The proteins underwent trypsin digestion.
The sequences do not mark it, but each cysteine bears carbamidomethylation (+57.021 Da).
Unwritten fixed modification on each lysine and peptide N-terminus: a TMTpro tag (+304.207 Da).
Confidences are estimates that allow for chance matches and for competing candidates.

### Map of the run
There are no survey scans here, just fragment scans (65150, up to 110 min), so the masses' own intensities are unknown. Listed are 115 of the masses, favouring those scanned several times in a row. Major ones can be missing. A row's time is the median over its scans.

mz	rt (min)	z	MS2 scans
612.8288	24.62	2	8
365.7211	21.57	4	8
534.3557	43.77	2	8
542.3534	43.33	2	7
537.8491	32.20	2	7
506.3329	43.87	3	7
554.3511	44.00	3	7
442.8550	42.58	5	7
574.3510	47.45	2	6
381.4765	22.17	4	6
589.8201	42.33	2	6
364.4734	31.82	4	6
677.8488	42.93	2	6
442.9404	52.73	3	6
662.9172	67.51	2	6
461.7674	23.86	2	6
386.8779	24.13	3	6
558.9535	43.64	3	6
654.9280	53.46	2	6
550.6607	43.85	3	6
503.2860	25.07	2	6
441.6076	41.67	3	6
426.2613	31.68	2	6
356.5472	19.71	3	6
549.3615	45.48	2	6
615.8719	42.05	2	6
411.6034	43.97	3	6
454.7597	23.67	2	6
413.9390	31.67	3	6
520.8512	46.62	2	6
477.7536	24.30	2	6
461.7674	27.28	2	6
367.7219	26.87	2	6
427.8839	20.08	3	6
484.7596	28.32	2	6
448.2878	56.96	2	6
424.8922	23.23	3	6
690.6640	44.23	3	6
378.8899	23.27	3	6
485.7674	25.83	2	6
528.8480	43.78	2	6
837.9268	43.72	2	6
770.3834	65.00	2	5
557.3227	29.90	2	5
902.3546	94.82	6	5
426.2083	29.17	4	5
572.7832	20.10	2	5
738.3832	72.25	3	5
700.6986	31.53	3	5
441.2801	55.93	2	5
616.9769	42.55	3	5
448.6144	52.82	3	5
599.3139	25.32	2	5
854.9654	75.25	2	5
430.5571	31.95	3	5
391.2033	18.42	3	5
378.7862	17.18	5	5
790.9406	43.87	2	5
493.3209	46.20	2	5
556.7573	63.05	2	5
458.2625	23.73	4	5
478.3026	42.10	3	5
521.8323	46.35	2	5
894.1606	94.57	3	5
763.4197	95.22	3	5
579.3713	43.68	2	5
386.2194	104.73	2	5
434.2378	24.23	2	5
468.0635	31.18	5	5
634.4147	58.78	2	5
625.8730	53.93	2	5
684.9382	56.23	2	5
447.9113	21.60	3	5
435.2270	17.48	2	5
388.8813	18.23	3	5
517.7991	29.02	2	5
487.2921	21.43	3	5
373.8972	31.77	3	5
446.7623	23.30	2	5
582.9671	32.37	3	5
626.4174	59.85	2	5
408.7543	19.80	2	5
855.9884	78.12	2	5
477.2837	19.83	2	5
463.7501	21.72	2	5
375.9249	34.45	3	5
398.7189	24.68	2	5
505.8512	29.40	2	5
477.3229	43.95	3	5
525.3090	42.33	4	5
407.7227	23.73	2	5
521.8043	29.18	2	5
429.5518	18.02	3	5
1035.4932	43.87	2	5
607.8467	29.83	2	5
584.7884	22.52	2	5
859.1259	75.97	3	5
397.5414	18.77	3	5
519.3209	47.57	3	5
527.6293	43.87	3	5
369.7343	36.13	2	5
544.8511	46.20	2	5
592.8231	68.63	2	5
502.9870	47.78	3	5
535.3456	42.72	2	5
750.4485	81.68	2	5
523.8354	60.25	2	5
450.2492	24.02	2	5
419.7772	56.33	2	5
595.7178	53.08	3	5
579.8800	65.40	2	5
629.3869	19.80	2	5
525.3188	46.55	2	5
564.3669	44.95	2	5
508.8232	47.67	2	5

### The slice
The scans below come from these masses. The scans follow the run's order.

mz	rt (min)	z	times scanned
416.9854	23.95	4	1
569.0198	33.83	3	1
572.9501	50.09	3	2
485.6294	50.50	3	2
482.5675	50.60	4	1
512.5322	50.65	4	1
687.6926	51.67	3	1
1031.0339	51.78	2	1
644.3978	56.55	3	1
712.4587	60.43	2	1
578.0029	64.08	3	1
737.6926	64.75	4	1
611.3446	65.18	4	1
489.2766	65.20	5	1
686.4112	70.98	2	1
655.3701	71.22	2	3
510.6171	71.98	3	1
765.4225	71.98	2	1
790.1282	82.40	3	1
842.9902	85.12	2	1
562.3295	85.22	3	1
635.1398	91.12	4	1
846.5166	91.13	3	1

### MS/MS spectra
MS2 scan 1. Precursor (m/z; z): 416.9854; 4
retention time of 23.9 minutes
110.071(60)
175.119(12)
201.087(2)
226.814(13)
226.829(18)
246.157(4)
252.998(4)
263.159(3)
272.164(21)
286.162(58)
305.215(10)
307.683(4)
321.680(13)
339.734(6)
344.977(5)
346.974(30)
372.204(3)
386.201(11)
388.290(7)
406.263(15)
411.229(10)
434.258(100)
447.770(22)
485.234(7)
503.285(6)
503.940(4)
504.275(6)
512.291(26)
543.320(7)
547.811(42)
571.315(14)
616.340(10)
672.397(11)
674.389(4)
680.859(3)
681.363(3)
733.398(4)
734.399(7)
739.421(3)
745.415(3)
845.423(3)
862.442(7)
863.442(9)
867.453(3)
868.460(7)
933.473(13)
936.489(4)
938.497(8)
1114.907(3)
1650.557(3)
Top hit: EHAESEAKR
Estimated confidence: high, 98%
Annotated peaks:
175.119: y1 +R
339.734: y3(2+) +AK
447.770: y5(2+) +SE
512.291: y6(2+) +E
547.811: y7(2+) +A
616.340: y8(2+) +H
411.229: y8(3+)
434.258: b1 +E
571.315: b2 +H
286.162: b2(2+)
321.680: b3(2+) +A
386.201: b4(2+) +E
503.285: y6-H2O(2+)
485.234: b6-H2O(2+)
406.263: a1
543.320: a2
201.087: int AE
110.071: imm(H)
305.215: tag ion

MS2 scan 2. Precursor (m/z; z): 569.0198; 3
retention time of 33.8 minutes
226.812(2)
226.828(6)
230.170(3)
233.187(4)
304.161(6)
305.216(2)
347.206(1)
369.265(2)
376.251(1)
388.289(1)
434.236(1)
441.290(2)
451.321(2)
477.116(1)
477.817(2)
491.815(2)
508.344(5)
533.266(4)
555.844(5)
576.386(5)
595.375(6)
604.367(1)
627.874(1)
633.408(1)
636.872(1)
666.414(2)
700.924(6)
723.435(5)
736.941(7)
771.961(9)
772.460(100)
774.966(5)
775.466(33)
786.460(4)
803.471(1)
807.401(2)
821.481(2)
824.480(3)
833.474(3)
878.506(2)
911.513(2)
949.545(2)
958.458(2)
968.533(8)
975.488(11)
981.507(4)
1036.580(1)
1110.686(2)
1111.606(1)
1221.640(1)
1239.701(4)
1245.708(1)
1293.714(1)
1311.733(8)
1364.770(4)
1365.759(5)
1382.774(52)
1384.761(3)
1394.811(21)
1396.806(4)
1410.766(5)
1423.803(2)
Top hit: KGSTGASGK
Estimated confidence: fairly high, 90%
Annotated peaks:
451.321: y1 +K
508.344: y2 +G
595.375: y3 +S
666.414: y4 +A
723.435: y5 +G
824.480: y6 +T
911.513: y7 +S
968.533: y8 +G
369.265: b1(2+) +K
441.290: b3(2+) +GS
491.815: b4(2+) +T
1110.686: b6 +GA
555.844: b6(2+)
627.874: b8(2+) +SG
305.216: tag ion

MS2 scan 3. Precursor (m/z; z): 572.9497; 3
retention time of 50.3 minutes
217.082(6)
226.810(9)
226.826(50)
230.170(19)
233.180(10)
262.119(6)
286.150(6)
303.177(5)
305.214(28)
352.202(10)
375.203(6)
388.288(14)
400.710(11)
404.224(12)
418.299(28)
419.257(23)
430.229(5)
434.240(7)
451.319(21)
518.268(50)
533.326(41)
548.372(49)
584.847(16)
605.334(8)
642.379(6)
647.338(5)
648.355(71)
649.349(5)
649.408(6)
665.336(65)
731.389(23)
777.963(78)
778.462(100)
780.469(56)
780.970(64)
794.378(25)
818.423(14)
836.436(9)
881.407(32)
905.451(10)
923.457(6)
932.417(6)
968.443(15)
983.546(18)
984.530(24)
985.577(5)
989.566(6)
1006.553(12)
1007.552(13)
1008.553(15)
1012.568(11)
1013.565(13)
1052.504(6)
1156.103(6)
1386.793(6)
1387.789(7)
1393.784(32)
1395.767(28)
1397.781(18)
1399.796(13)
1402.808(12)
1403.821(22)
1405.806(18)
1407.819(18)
Top hit: LDDTSSEFNTQR
Estimated confidence: high, 99%
Annotated peaks:
303.177: y2 +QR
404.224: y3 +T
518.268: y4 +N
665.336: y5 +F
794.378: y6 +E
881.407: y7 +S
968.443: y8 +S
418.299: b1 +L
533.326: b2 +D
648.355: b3 +D
836.436: b5 +TS
923.457: b6 +S
1052.504: b7 +E
286.150: y2-NH3
731.389: b4-H2O
818.423: b5-H2O
905.451: b6-H2O
305.214: tag ion

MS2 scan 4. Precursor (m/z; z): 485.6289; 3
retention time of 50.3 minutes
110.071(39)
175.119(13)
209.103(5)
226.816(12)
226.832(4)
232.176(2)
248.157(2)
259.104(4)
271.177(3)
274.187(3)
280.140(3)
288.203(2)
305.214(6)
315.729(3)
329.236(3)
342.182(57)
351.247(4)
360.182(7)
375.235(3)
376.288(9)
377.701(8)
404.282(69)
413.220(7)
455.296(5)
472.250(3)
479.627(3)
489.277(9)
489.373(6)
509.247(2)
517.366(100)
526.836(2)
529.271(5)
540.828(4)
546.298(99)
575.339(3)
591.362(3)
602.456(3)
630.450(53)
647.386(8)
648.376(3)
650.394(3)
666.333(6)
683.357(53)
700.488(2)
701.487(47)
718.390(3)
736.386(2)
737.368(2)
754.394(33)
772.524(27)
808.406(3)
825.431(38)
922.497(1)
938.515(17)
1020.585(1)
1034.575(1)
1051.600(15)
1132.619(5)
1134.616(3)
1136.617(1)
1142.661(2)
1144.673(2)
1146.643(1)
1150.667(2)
Top hit: VIIAAHGNSLR
Estimated confidence: high, 99%
Annotated peaks:
175.119: y1 +R
288.203: y2 +L
375.235: y3 +S
489.277: y4 +N
546.298: y5 +G
683.357: y6 +H
342.182: y6(2+)
754.394: y7 +A
377.701: y7(2+)
825.431: y8 +A
413.220: y8(2+)
938.515: y9 +I
1051.600: y10 +I
404.282: b1 +V
517.366: b2 +I
630.450: b3 +I
701.487: b4 +A
772.524: b5 +A
455.296: b6(2+) +H
540.828: b8(2+) +GN
271.177: y2-NH3
472.250: y4-NH3
529.271: y5-NH3
666.333: y6-NH3
736.386: y7-H2O
737.368: y7-NH3
808.406: y8-NH3
1034.575: y10-NH3
575.339: b9-H2O(2+)
376.288: a1
489.373: a2
602.456: a3
479.627: p-H2O(3+)
209.103: int AH
259.104: int GNS
280.140: int AAH
110.071: imm(H)
305.214: tag ion

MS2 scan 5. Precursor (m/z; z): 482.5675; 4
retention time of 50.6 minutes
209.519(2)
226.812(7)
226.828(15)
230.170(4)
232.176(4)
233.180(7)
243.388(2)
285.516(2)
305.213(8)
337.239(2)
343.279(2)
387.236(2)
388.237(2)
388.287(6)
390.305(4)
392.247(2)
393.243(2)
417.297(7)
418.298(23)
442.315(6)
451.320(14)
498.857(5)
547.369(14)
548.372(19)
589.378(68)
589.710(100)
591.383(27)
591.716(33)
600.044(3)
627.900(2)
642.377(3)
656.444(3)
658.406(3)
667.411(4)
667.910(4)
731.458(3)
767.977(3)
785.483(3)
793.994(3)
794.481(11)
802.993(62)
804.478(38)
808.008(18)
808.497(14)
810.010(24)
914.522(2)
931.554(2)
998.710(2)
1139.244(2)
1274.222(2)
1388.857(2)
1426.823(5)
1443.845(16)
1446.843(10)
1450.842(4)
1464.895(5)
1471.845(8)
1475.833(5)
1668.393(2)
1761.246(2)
Top hit: IVREEIKK
Estimated confidence: fairly high, 85%
Runners-up: another sequence or form [very low, 15%]
Annotated peaks:
451.320: y1 +K
442.315: y2(2+) +K
498.857: y3(2+) +I
627.900: y5(2+) +EE
418.298: b1 +I
337.239: b3(2+) +VR
931.554: b5 +EE
656.444: b3-NH3
785.483: b4-NH3
393.243: b4-NH3(2+)
914.522: b5-NH3
390.305: a1
305.213: tag ion

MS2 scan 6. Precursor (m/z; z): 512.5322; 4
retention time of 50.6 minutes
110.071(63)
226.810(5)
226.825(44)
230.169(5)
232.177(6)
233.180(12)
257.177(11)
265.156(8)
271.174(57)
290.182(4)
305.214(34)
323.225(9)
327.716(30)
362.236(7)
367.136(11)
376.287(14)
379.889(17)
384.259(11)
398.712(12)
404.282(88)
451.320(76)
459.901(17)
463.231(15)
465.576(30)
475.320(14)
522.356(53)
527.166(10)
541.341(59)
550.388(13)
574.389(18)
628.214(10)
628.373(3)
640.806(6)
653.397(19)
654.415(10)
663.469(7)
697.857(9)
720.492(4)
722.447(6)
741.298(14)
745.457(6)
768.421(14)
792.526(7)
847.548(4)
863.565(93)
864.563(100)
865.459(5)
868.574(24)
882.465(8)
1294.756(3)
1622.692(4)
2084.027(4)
Top hit: VHLITCHNDMAK
Estimated confidence: high, 99%
Annotated peaks:
451.320: y1 +K
522.356: y2 +A
653.397: y3 +M
768.421: y4 +D
882.465: y5 +N
640.806: y8(2+) +TCH
404.282: b1 +V
541.341: b2 +H
271.174: b2(2+)
327.716: b3(2+) +L
384.259: b4(2+) +I
697.857: b9(2+)
465.576: b9(3+)
376.287: a1
367.136: int HND
527.166: int CHND
110.071: imm(H)
305.214: tag ion

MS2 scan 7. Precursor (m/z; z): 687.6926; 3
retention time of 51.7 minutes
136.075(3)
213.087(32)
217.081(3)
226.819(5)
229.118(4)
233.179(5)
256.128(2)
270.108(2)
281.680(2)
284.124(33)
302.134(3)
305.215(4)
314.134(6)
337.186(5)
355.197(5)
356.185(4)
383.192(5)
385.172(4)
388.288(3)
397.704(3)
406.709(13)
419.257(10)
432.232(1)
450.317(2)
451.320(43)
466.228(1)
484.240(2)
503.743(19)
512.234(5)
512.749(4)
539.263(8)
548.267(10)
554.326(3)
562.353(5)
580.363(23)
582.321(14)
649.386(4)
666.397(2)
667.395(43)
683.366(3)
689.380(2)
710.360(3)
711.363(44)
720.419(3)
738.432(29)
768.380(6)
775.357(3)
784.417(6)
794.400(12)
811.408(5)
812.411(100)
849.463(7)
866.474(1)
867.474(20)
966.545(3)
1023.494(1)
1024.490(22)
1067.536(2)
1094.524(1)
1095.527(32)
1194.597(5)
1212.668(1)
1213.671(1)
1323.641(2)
Top hit: NYETPDAVEASQ[Deamidated]K
Estimated confidence: high, 99%
Annotated peaks:
451.320: y1 +K
580.363: y2 +Q[Deamidated]
667.395: y3 +S
738.432: y4 +A
867.474: y5 +E
966.545: y6 +V
419.257: b1 +N
582.321: b2 +Y
711.363: b3 +E
812.411: b4 +T
1024.490: b6 +PD
1095.527: b7 +A
1194.597: b8 +V
1323.641: b9 +E
562.353: y2-H2O
649.386: y3-H2O
720.419: y4-H2O
849.463: y5-H2O
794.400: b4-H2O
554.326: a2
683.366: a3
784.417: a4
1067.536: a7
213.087: int PD
217.081: int SQ[Deamidated]
229.118: int VE
284.124: int PDA
314.134: int TPD
383.192: int PDAV
385.172: int TPDA
512.234: int PDAVE
136.075: imm(Y)
305.215: tag ion

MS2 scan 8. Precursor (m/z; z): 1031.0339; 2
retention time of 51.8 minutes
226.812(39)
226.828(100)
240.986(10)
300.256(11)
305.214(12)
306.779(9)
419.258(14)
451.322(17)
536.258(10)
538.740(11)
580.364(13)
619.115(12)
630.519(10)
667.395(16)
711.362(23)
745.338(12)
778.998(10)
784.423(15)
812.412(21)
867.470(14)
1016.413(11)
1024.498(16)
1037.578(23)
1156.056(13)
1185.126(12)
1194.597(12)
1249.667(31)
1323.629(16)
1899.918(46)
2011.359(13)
The same neutral mass as scan 7, in a different charge state and at about the same time. Recurring here: scan 7's b4, b6, b8, b9, y1, y2, y3 and y5.
Top hit: NYETPDAVEASQ[Deamidated]K
Estimated confidence: high, 99%
Annotated peaks:
451.322: y1 +K
580.364: y2 +Q[Deamidated]
667.395: y3 +S
867.470: y5 +EA
1037.578: y7 +AV
1249.667: y9 +PD
419.258: b1 +N
711.362: b3 +YE
812.412: b4 +T
1024.498: b6 +PD
1194.597: b8 +AV
1323.629: b9 +E
305.214: tag ion

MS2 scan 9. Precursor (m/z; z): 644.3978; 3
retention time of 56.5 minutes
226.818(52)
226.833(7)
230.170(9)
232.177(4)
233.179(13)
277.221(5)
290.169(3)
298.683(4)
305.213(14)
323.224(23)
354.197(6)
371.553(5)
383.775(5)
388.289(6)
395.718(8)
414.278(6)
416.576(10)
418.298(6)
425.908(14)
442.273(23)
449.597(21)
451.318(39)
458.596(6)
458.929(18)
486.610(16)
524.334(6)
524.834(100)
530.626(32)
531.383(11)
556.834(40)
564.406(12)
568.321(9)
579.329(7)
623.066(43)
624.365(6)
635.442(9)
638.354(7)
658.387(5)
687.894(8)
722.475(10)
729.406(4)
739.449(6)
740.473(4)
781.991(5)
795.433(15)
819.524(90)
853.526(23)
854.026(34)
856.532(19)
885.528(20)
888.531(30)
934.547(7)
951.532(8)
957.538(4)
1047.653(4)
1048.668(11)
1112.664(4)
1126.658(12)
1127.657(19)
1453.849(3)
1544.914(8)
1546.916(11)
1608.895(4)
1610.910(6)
Top hit: M[Oxidation]KIDPSAIK
Estimated confidence: high, 99%
Annotated peaks:
451.318: y1 +K
564.406: y2 +I
635.442: y3 +A
722.475: y4 +S
819.524: y5 +P
934.547: y6 +D
1047.653: y7 +I
740.473: y8(2+) +K
1112.664: b4
556.834: b4(2+)
1048.668: b4-CH4SO
623.066: p-CH4SO(3+)
305.213: tag ion

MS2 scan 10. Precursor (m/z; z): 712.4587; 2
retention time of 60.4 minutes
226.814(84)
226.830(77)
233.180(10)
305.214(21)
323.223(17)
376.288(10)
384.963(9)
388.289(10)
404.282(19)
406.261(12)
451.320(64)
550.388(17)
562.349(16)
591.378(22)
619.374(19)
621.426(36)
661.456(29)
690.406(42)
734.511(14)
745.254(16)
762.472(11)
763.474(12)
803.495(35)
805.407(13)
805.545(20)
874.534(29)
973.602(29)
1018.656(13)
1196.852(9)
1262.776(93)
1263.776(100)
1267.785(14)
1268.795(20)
Top hit: TGGVALAVK
Estimated confidence: high, 99%
Annotated peaks:
451.320: y1 +K
550.388: y2 +V
621.426: y3 +A
734.511: y4 +L
805.545: y5 +A
1018.656: y8 +GGV
406.261: b1 +T
619.374: b4 +GGV
690.406: b5 +A
803.495: b6 +L
874.534: b7 +A
973.602: b8 +V
591.378: a4
305.214: tag ion

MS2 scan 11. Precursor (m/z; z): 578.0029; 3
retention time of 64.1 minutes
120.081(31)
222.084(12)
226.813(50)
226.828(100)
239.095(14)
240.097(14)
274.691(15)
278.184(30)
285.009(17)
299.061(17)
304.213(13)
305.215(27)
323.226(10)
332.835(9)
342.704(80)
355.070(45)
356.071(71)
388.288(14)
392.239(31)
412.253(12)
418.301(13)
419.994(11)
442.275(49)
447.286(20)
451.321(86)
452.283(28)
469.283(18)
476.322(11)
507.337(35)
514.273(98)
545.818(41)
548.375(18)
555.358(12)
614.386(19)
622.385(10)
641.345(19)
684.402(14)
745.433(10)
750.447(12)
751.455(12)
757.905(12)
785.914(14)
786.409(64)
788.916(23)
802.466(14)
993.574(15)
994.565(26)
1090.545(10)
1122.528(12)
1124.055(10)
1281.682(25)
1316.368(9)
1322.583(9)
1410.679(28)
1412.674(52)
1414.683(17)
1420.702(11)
Top hit: HLEVFSTYK
Estimated confidence: high, 99%
Annotated peaks:
451.321: y1 +K
614.386: y2 +Y
802.466: y4 +ST
442.275: b1 +H
555.358: b2 +L
278.184: b2(2+)
684.402: b3 +E
342.704: b3(2+)
392.239: b4(2+) +V
1281.682: b8
641.345: b8(2+)
120.081: imm(F)
305.215: tag ion

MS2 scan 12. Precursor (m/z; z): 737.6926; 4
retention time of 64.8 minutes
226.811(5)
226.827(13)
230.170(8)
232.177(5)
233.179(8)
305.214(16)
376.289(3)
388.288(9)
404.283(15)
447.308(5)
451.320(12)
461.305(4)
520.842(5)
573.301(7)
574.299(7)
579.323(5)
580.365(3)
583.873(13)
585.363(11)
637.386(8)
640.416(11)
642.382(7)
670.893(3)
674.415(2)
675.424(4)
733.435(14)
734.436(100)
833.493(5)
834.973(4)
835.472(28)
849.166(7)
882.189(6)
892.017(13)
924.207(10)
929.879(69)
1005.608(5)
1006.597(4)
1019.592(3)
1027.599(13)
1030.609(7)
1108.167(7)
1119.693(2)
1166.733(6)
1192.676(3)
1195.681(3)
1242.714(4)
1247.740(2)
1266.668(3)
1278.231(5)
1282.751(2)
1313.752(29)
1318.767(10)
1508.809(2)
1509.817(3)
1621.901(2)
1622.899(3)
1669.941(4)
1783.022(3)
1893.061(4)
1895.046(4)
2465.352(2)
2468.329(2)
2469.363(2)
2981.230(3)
Top hit: AGTAQKLILNM[Oxidation]LSTGLM[Oxidation]IK
Estimated confidence: very low, 30%
Runners-up: LDGRPVMIIGHQKGRETK [very low, 5%]; another sequence or form [medium, 65%]
The fragments do not clearly separate these candidates.
Annotated peaks, assuming the first:
451.320: y1 +K
1669.941: y12
835.472: y12(2+)
1783.022: y13 +L
892.017: y13(2+)
1108.167: y14(2+) +K
1192.676: b17(2+)
1278.231: y18-NH3(2+)
733.435: p-NH3(4+)
305.214: tag ion

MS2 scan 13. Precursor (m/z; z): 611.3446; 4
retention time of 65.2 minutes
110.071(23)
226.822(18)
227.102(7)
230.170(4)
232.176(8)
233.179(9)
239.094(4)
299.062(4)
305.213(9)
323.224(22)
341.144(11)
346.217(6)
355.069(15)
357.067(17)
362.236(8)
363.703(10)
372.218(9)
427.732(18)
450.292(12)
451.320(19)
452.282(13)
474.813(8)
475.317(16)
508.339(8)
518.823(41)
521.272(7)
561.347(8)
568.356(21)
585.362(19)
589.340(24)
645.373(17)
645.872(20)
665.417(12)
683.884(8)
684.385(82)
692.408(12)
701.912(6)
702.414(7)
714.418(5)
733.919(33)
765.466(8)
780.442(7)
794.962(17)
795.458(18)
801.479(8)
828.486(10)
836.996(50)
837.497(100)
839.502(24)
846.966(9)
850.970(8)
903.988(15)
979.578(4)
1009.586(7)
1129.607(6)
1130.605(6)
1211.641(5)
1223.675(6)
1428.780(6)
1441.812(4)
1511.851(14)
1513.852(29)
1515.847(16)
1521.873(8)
Top hit: FHHQWLPDELRVEK
Estimated confidence: high, 99%
Annotated peaks:
451.320: y1 +K
474.813: y5(2+)
645.373: y8(2+) +PDE
701.912: y9(2+) +L
794.962: y10(2+) +W
452.282: b1 +F
589.340: b2 +H
363.703: b3(2+) +H
427.732: b4(2+) +Q
561.347: a2
110.071: imm(H)
305.213: tag ion
645.872: y8(2+) isotope
702.414: y9(2+) isotope
795.458: y10(2+) isotope

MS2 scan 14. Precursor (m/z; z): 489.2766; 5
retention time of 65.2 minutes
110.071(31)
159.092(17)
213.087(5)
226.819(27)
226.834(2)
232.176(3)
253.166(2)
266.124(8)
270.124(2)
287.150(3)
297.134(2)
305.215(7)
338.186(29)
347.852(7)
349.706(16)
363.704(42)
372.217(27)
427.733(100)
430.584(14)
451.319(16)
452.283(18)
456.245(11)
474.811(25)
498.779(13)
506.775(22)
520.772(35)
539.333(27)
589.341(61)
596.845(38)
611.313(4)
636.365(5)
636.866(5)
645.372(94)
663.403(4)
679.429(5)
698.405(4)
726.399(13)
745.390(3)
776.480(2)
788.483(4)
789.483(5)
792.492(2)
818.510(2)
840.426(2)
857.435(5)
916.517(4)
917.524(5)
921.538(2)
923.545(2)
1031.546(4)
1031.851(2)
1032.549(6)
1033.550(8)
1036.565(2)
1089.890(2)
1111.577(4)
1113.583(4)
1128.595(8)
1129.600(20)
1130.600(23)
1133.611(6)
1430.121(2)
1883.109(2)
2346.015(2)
The same neutral mass as scan 13, at another charge and at about the same time. Shared peaks include scan 13's b1, b2, b3(2+), b4(2+), y1, y5(2+) and y8(2+).
Top hit: FHHQWLPDELRVEK
Estimated confidence: high, 99%
Annotated peaks:
451.319: y1 +K
679.429: y3 +VE
474.811: y5(2+) +LR
539.333: y6(2+) +E
596.845: y7(2+) +D
645.372: y8(2+) +P
430.584: y8(3+)
452.283: b1 +F
589.341: b2 +H
726.399: b3 +H
363.704: b3(2+)
427.733: b4(2+) +Q
520.772: b5(2+) +W
818.510: y4-NH3
636.365: y8-H2O(2+)
698.405: a3
213.087: int PD
266.124: int HQ
611.313: int PDELR
110.071: imm(H)
159.092: imm(W)
305.215: tag ion
636.866: y8-H2O(2+) isotope

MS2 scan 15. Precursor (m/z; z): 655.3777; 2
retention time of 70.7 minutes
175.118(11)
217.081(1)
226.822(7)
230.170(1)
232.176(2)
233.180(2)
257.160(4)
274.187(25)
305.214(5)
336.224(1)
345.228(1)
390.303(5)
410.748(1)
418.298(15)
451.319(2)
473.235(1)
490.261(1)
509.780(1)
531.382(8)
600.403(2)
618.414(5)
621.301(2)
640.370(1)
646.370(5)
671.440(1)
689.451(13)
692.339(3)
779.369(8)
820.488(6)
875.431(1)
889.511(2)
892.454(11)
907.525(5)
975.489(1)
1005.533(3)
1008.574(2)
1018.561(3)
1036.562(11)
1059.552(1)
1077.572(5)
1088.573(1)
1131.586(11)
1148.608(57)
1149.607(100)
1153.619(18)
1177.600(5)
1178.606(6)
Top hit: LISAMSEVR
Estimated confidence: high, 99%
Annotated peaks:
175.118: y1 +R
274.187: y2 +V
490.261: y4 +SE
621.301: y5 +M
692.339: y6 +A
779.369: y7 +S
892.454: y8 +I
418.298: b1 +L
531.382: b2 +I
618.414: b3 +S
689.451: b4 +A
820.488: b5 +M
907.525: b6 +S
1036.562: b7 +E
257.160: y2-NH3
473.235: y4-NH3
875.431: y8-NH3
600.403: b3-H2O
671.440: b4-H2O
889.511: b6-H2O
1018.561: b7-H2O
390.303: a1
1008.574: a7
646.370: p-H2O(2+)
305.214: tag ion

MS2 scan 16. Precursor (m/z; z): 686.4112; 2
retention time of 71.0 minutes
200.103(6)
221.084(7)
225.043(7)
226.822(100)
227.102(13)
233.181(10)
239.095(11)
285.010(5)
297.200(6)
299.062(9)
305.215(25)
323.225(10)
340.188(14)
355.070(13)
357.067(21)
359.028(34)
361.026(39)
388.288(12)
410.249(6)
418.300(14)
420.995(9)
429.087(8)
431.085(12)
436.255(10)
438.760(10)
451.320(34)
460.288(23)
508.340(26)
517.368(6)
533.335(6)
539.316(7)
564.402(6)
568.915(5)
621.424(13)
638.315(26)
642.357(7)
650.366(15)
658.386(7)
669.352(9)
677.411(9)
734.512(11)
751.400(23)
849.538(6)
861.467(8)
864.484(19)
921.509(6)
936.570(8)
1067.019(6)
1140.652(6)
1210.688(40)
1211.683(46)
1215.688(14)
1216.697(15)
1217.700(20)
Top hit: MSDLLGK
Estimated confidence: high, 99%
Annotated peaks:
451.320: y1 +K
508.340: y2 +G
621.424: y3 +L
734.512: y4 +L
849.538: y5 +D
936.570: y6 +S
436.255: b1 +M
638.315: b3 +SD
751.400: b4 +L
864.484: b5 +L
921.509: b6 +G
677.411: p-H2O(2+)
305.215: tag ion

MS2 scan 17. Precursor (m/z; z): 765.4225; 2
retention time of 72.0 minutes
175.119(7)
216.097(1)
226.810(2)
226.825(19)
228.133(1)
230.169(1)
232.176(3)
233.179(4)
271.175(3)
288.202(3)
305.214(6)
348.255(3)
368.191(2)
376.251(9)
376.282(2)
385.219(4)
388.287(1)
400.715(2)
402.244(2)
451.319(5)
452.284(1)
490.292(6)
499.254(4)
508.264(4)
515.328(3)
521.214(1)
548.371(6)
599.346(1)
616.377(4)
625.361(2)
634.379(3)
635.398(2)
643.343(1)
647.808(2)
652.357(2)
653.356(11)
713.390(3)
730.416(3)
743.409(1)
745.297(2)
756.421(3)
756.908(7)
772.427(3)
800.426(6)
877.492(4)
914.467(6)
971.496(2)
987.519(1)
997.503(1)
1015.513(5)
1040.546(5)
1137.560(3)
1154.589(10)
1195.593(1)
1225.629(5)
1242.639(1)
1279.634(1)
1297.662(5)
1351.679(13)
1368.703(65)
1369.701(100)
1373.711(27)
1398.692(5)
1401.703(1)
Top hit: ANYFNTLNLR
Estimated confidence: high, 99%
Annotated peaks:
175.119: y1 +R
288.202: y2 +L
402.244: y3 +N
515.328: y4 +L
616.377: y5 +T
730.416: y6 +N
877.492: y7 +F
1040.546: y8 +Y
1154.589: y9 +N
376.251: b1 +A
490.292: b2 +N
653.356: b3 +Y
800.426: b4 +F
914.467: b5 +N
1015.513: b6 +T
1242.639: b8 +LN
271.175: y2-NH3
385.219: y3-NH3
599.346: y5-NH3
713.390: y6-NH3
1137.560: y9-NH3
997.503: b6-H2O
348.255: a1
625.361: a3
772.427: a4
987.519: a6
756.421: p-H2O(2+)
756.908: p-NH3(2+)
305.214: tag ion

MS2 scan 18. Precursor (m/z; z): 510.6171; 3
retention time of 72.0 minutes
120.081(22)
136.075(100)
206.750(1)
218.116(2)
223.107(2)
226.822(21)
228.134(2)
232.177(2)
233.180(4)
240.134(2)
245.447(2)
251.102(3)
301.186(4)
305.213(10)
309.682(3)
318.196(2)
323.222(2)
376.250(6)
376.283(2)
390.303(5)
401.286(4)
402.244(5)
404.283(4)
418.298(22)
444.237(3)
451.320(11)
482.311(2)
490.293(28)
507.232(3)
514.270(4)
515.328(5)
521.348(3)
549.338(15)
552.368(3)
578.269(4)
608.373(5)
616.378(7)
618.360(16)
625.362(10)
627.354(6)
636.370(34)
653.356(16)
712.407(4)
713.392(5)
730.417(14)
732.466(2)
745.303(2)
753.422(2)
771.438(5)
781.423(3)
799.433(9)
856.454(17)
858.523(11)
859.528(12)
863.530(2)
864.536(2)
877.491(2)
The same neutral mass as scan 17, in a different charge state and at about the same time. Shared peaks include that scan's b1, b2, b3, y3, y4, y5, y6 and y7.
Top hit: ANYFNTLNLR
Estimated confidence: high, 99%
Annotated peaks:
402.244: y3 +NLR
515.328: y4 +L
616.378: y5 +T
730.417: y6 +N
877.491: y7 +F
376.250: b1 +A
490.293: b2 +N
653.356: b3 +Y
712.407: y6-H2O
713.392: y6-NH3
625.362: a3
228.134: int LN
120.081: imm(F)
136.075: imm(Y)
305.213: tag ion

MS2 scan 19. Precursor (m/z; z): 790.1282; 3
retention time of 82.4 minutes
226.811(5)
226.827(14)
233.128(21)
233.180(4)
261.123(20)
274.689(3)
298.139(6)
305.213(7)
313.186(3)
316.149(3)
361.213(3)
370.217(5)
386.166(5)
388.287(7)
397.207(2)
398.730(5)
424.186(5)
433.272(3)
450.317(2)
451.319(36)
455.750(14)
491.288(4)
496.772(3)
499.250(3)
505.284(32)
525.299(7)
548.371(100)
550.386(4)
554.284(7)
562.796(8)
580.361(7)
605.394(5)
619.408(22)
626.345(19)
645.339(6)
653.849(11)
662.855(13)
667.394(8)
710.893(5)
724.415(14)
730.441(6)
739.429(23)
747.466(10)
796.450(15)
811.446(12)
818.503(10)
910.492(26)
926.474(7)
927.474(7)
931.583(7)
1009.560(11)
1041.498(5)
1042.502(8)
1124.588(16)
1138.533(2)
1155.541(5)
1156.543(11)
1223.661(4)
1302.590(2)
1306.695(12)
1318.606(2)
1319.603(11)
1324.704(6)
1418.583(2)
Top hit: GYTLGNVDVTIIAQAPK
Estimated confidence: high, 99%
Annotated peaks:
451.319: y1 +K
548.371: y2 +P
274.689: y2(2+)
619.408: y3 +A
747.466: y4 +Q
818.503: y5 +A
931.583: y6 +I
525.299: b2 +GY
626.345: b3 +T
739.429: b4 +L
796.450: b5 +G
910.492: b6 +N
1009.560: b7 +V
1124.588: b8 +D
1223.661: b9 +V
1324.704: b10 +T
730.441: y4-NH3
1306.695: b10-H2O
298.139: int DVT-H2O
313.186: int IAQ
316.149: int DVT
386.166: int GNVD
305.213: tag ion

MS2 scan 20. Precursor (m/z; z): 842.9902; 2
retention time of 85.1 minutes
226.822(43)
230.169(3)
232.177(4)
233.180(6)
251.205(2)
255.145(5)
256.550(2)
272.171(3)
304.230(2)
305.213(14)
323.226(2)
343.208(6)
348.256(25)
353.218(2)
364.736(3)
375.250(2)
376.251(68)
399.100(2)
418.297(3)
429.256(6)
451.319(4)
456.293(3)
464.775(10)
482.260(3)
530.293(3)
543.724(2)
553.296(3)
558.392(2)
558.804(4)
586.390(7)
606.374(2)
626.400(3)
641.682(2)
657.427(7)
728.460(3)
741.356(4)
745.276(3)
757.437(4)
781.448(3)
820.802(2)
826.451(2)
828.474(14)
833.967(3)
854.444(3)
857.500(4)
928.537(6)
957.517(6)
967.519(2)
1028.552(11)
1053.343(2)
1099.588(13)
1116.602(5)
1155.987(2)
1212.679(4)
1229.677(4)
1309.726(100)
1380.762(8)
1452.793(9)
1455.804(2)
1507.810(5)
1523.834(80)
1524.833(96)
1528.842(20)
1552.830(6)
Top hit: APLAAEAMGIIAPR
Estimated confidence: high, 99%
Annotated peaks:
272.171: y2 +PR
343.208: y3 +A
456.293: y4 +I
626.400: y6 +GI
757.437: y7 +M
828.474: y8 +A
957.517: y9 +E
1028.552: y10 +A
1099.588: y11 +A
1212.679: y12 +L
1309.726: y13 +P
376.251: b1 +A
586.390: b3 +PL
657.427: b4 +A
728.460: b5 +A
857.500: b6 +E
928.537: b7 +A
1116.602: b9 +MG
1229.677: b10 +I
255.145: y2-NH3
348.256: a1
558.392: a3
353.218: int PLAA
482.260: int PLAAE
553.296: int PLAAEA
305.213: tag ion

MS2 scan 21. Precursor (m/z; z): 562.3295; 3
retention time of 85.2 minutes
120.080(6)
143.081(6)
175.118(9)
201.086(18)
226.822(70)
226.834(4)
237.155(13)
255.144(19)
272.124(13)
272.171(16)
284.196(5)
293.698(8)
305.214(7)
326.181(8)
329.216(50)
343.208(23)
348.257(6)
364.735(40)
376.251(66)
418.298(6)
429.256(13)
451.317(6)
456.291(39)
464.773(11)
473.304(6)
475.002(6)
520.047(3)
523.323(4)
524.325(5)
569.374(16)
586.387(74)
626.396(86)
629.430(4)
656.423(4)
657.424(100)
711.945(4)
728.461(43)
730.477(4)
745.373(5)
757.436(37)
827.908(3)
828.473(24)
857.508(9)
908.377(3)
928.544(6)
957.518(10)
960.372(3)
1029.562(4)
Same neutral mass as scan 20, at another charge and at about the same time. The peaks in common include that scan's b7, y2, y3, y4, y6, y7, y8 and y9.
Top hit: APLAAEAMGIIAPR
Estimated confidence: high, 99%
Annotated peaks:
175.118: y1 +R
272.171: y2 +P
343.208: y3 +A
456.291: y4 +I
569.374: y5 +I
626.396: y6 +G
757.436: y7 +M
828.473: y8 +A
957.518: y9 +E
376.251: b1 +A
473.304: b2 +P
586.387: b3 +L
657.424: b4 +A
728.461: b5 +A
857.508: b6 +E
928.544: b7 +A
255.144: y2-NH3
326.181: y3-NH3
348.257: a1
629.430: a4
143.081: int AA
201.086: int AE
272.124: int AAE
284.196: int GII
305.214: tag ion

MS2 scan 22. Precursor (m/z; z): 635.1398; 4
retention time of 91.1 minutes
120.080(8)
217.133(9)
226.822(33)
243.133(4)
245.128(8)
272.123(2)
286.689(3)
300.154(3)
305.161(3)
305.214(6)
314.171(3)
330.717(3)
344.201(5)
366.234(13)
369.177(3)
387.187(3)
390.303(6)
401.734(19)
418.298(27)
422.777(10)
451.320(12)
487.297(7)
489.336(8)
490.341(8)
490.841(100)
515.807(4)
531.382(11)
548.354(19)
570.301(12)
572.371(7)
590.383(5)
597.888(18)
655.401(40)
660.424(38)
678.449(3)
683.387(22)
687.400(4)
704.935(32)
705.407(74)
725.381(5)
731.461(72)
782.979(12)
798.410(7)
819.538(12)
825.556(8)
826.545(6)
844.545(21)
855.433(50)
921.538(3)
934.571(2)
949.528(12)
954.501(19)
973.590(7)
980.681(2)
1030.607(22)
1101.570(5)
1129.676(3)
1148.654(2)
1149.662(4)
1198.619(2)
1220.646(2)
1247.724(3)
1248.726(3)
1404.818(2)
Top hit: LLEALEGVVDVDPKK
Estimated confidence: high, 99%
Annotated peaks:
451.320: y1 +K
980.681: y3 +PK
490.841: y3(2+)
548.354: y4(2+) +D
597.888: y5(2+) +V
655.401: y6(2+) +D
704.935: y7(2+) +V
782.979: y9(2+) +GV
418.298: b1 +L
531.382: b2 +L
660.424: b3 +E
731.461: b4 +A
844.545: b5 +L
973.590: b6 +E
1030.607: b7 +G
1129.676: b8 +V
390.303: a1
243.133: int LE
300.154: int LEG
314.171: int LEA
305.214: tag ion

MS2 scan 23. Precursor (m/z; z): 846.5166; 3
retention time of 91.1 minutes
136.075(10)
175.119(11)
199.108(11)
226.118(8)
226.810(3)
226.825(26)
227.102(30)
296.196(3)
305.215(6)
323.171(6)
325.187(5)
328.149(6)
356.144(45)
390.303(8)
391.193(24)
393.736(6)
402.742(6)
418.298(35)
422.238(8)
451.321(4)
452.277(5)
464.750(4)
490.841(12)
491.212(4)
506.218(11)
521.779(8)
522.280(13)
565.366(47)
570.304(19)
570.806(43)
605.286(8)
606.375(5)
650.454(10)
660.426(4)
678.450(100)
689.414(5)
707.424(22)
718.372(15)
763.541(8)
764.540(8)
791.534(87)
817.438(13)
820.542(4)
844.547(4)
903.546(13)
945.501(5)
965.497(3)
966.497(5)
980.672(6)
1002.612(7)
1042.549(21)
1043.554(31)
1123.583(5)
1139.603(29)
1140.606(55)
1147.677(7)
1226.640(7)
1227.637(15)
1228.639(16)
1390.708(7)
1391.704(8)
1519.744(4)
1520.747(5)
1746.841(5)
The same neutral mass as scan 22, at another charge and at about the same time. Shared peaks include scan 22's b1, b3, b5, y1, y3 and y3(2+).
Top hit: LLEALEGVVDVDPKK
Estimated confidence: fairly high, 90%
Annotated peaks:
451.321: y1 +K
980.672: y3 +PK
490.841: y3(2+)
707.424: y14(3+)
418.298: b1 +L
660.426: b3 +LE
844.547: b5 +AL
390.303: a1
305.215: tag ion
Probable co-eluting peptide: LFLIPEEYSPPQVLVDTDR [z=3] - y1 175.119, y3 391.193, y4 506.218, b2 565.366, y5 605.286, b3 678.450, y6 718.372, b4 791.534, y7 817.438, y8 945.501, y9 1042.549, y10 1139.603, y11 1226.640

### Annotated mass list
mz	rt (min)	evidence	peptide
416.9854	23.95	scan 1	EHAESEAKR
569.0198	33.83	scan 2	KGSTGASGK
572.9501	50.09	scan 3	LDDTSSEFNTQR
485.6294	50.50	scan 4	VIIAAHGNSLR
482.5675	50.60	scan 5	IVREEIKK
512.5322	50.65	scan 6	VHLITCHNDMAK
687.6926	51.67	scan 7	NYETPDAVEASQ[Deamidated]K
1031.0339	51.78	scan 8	NYETPDAVEASQ[Deamidated]K
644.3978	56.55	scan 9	M[Oxidation]KIDPSAIK
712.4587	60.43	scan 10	TGGVALAVK
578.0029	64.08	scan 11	HLEVFSTYK
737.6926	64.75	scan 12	AGTAQKLILNM[Oxidation]LSTGLM[Oxidation]IK (only a guess)
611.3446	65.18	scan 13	FHHQWLPDELRVEK
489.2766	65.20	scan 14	FHHQWLPDELRVEK
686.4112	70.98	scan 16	MSDLLGK
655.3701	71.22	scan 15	LISAMSEVR
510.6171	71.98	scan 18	ANYFNTLNLR
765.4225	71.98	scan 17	ANYFNTLNLR
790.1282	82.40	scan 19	GYTLGNVDVTIIAQAPK
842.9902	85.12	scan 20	APLAAEAMGIIAPR
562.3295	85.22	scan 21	APLAAEAMGIIAPR
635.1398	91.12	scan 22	LLEALEGVVDVDPKK
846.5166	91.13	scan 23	LLEALEGVVDVDPKK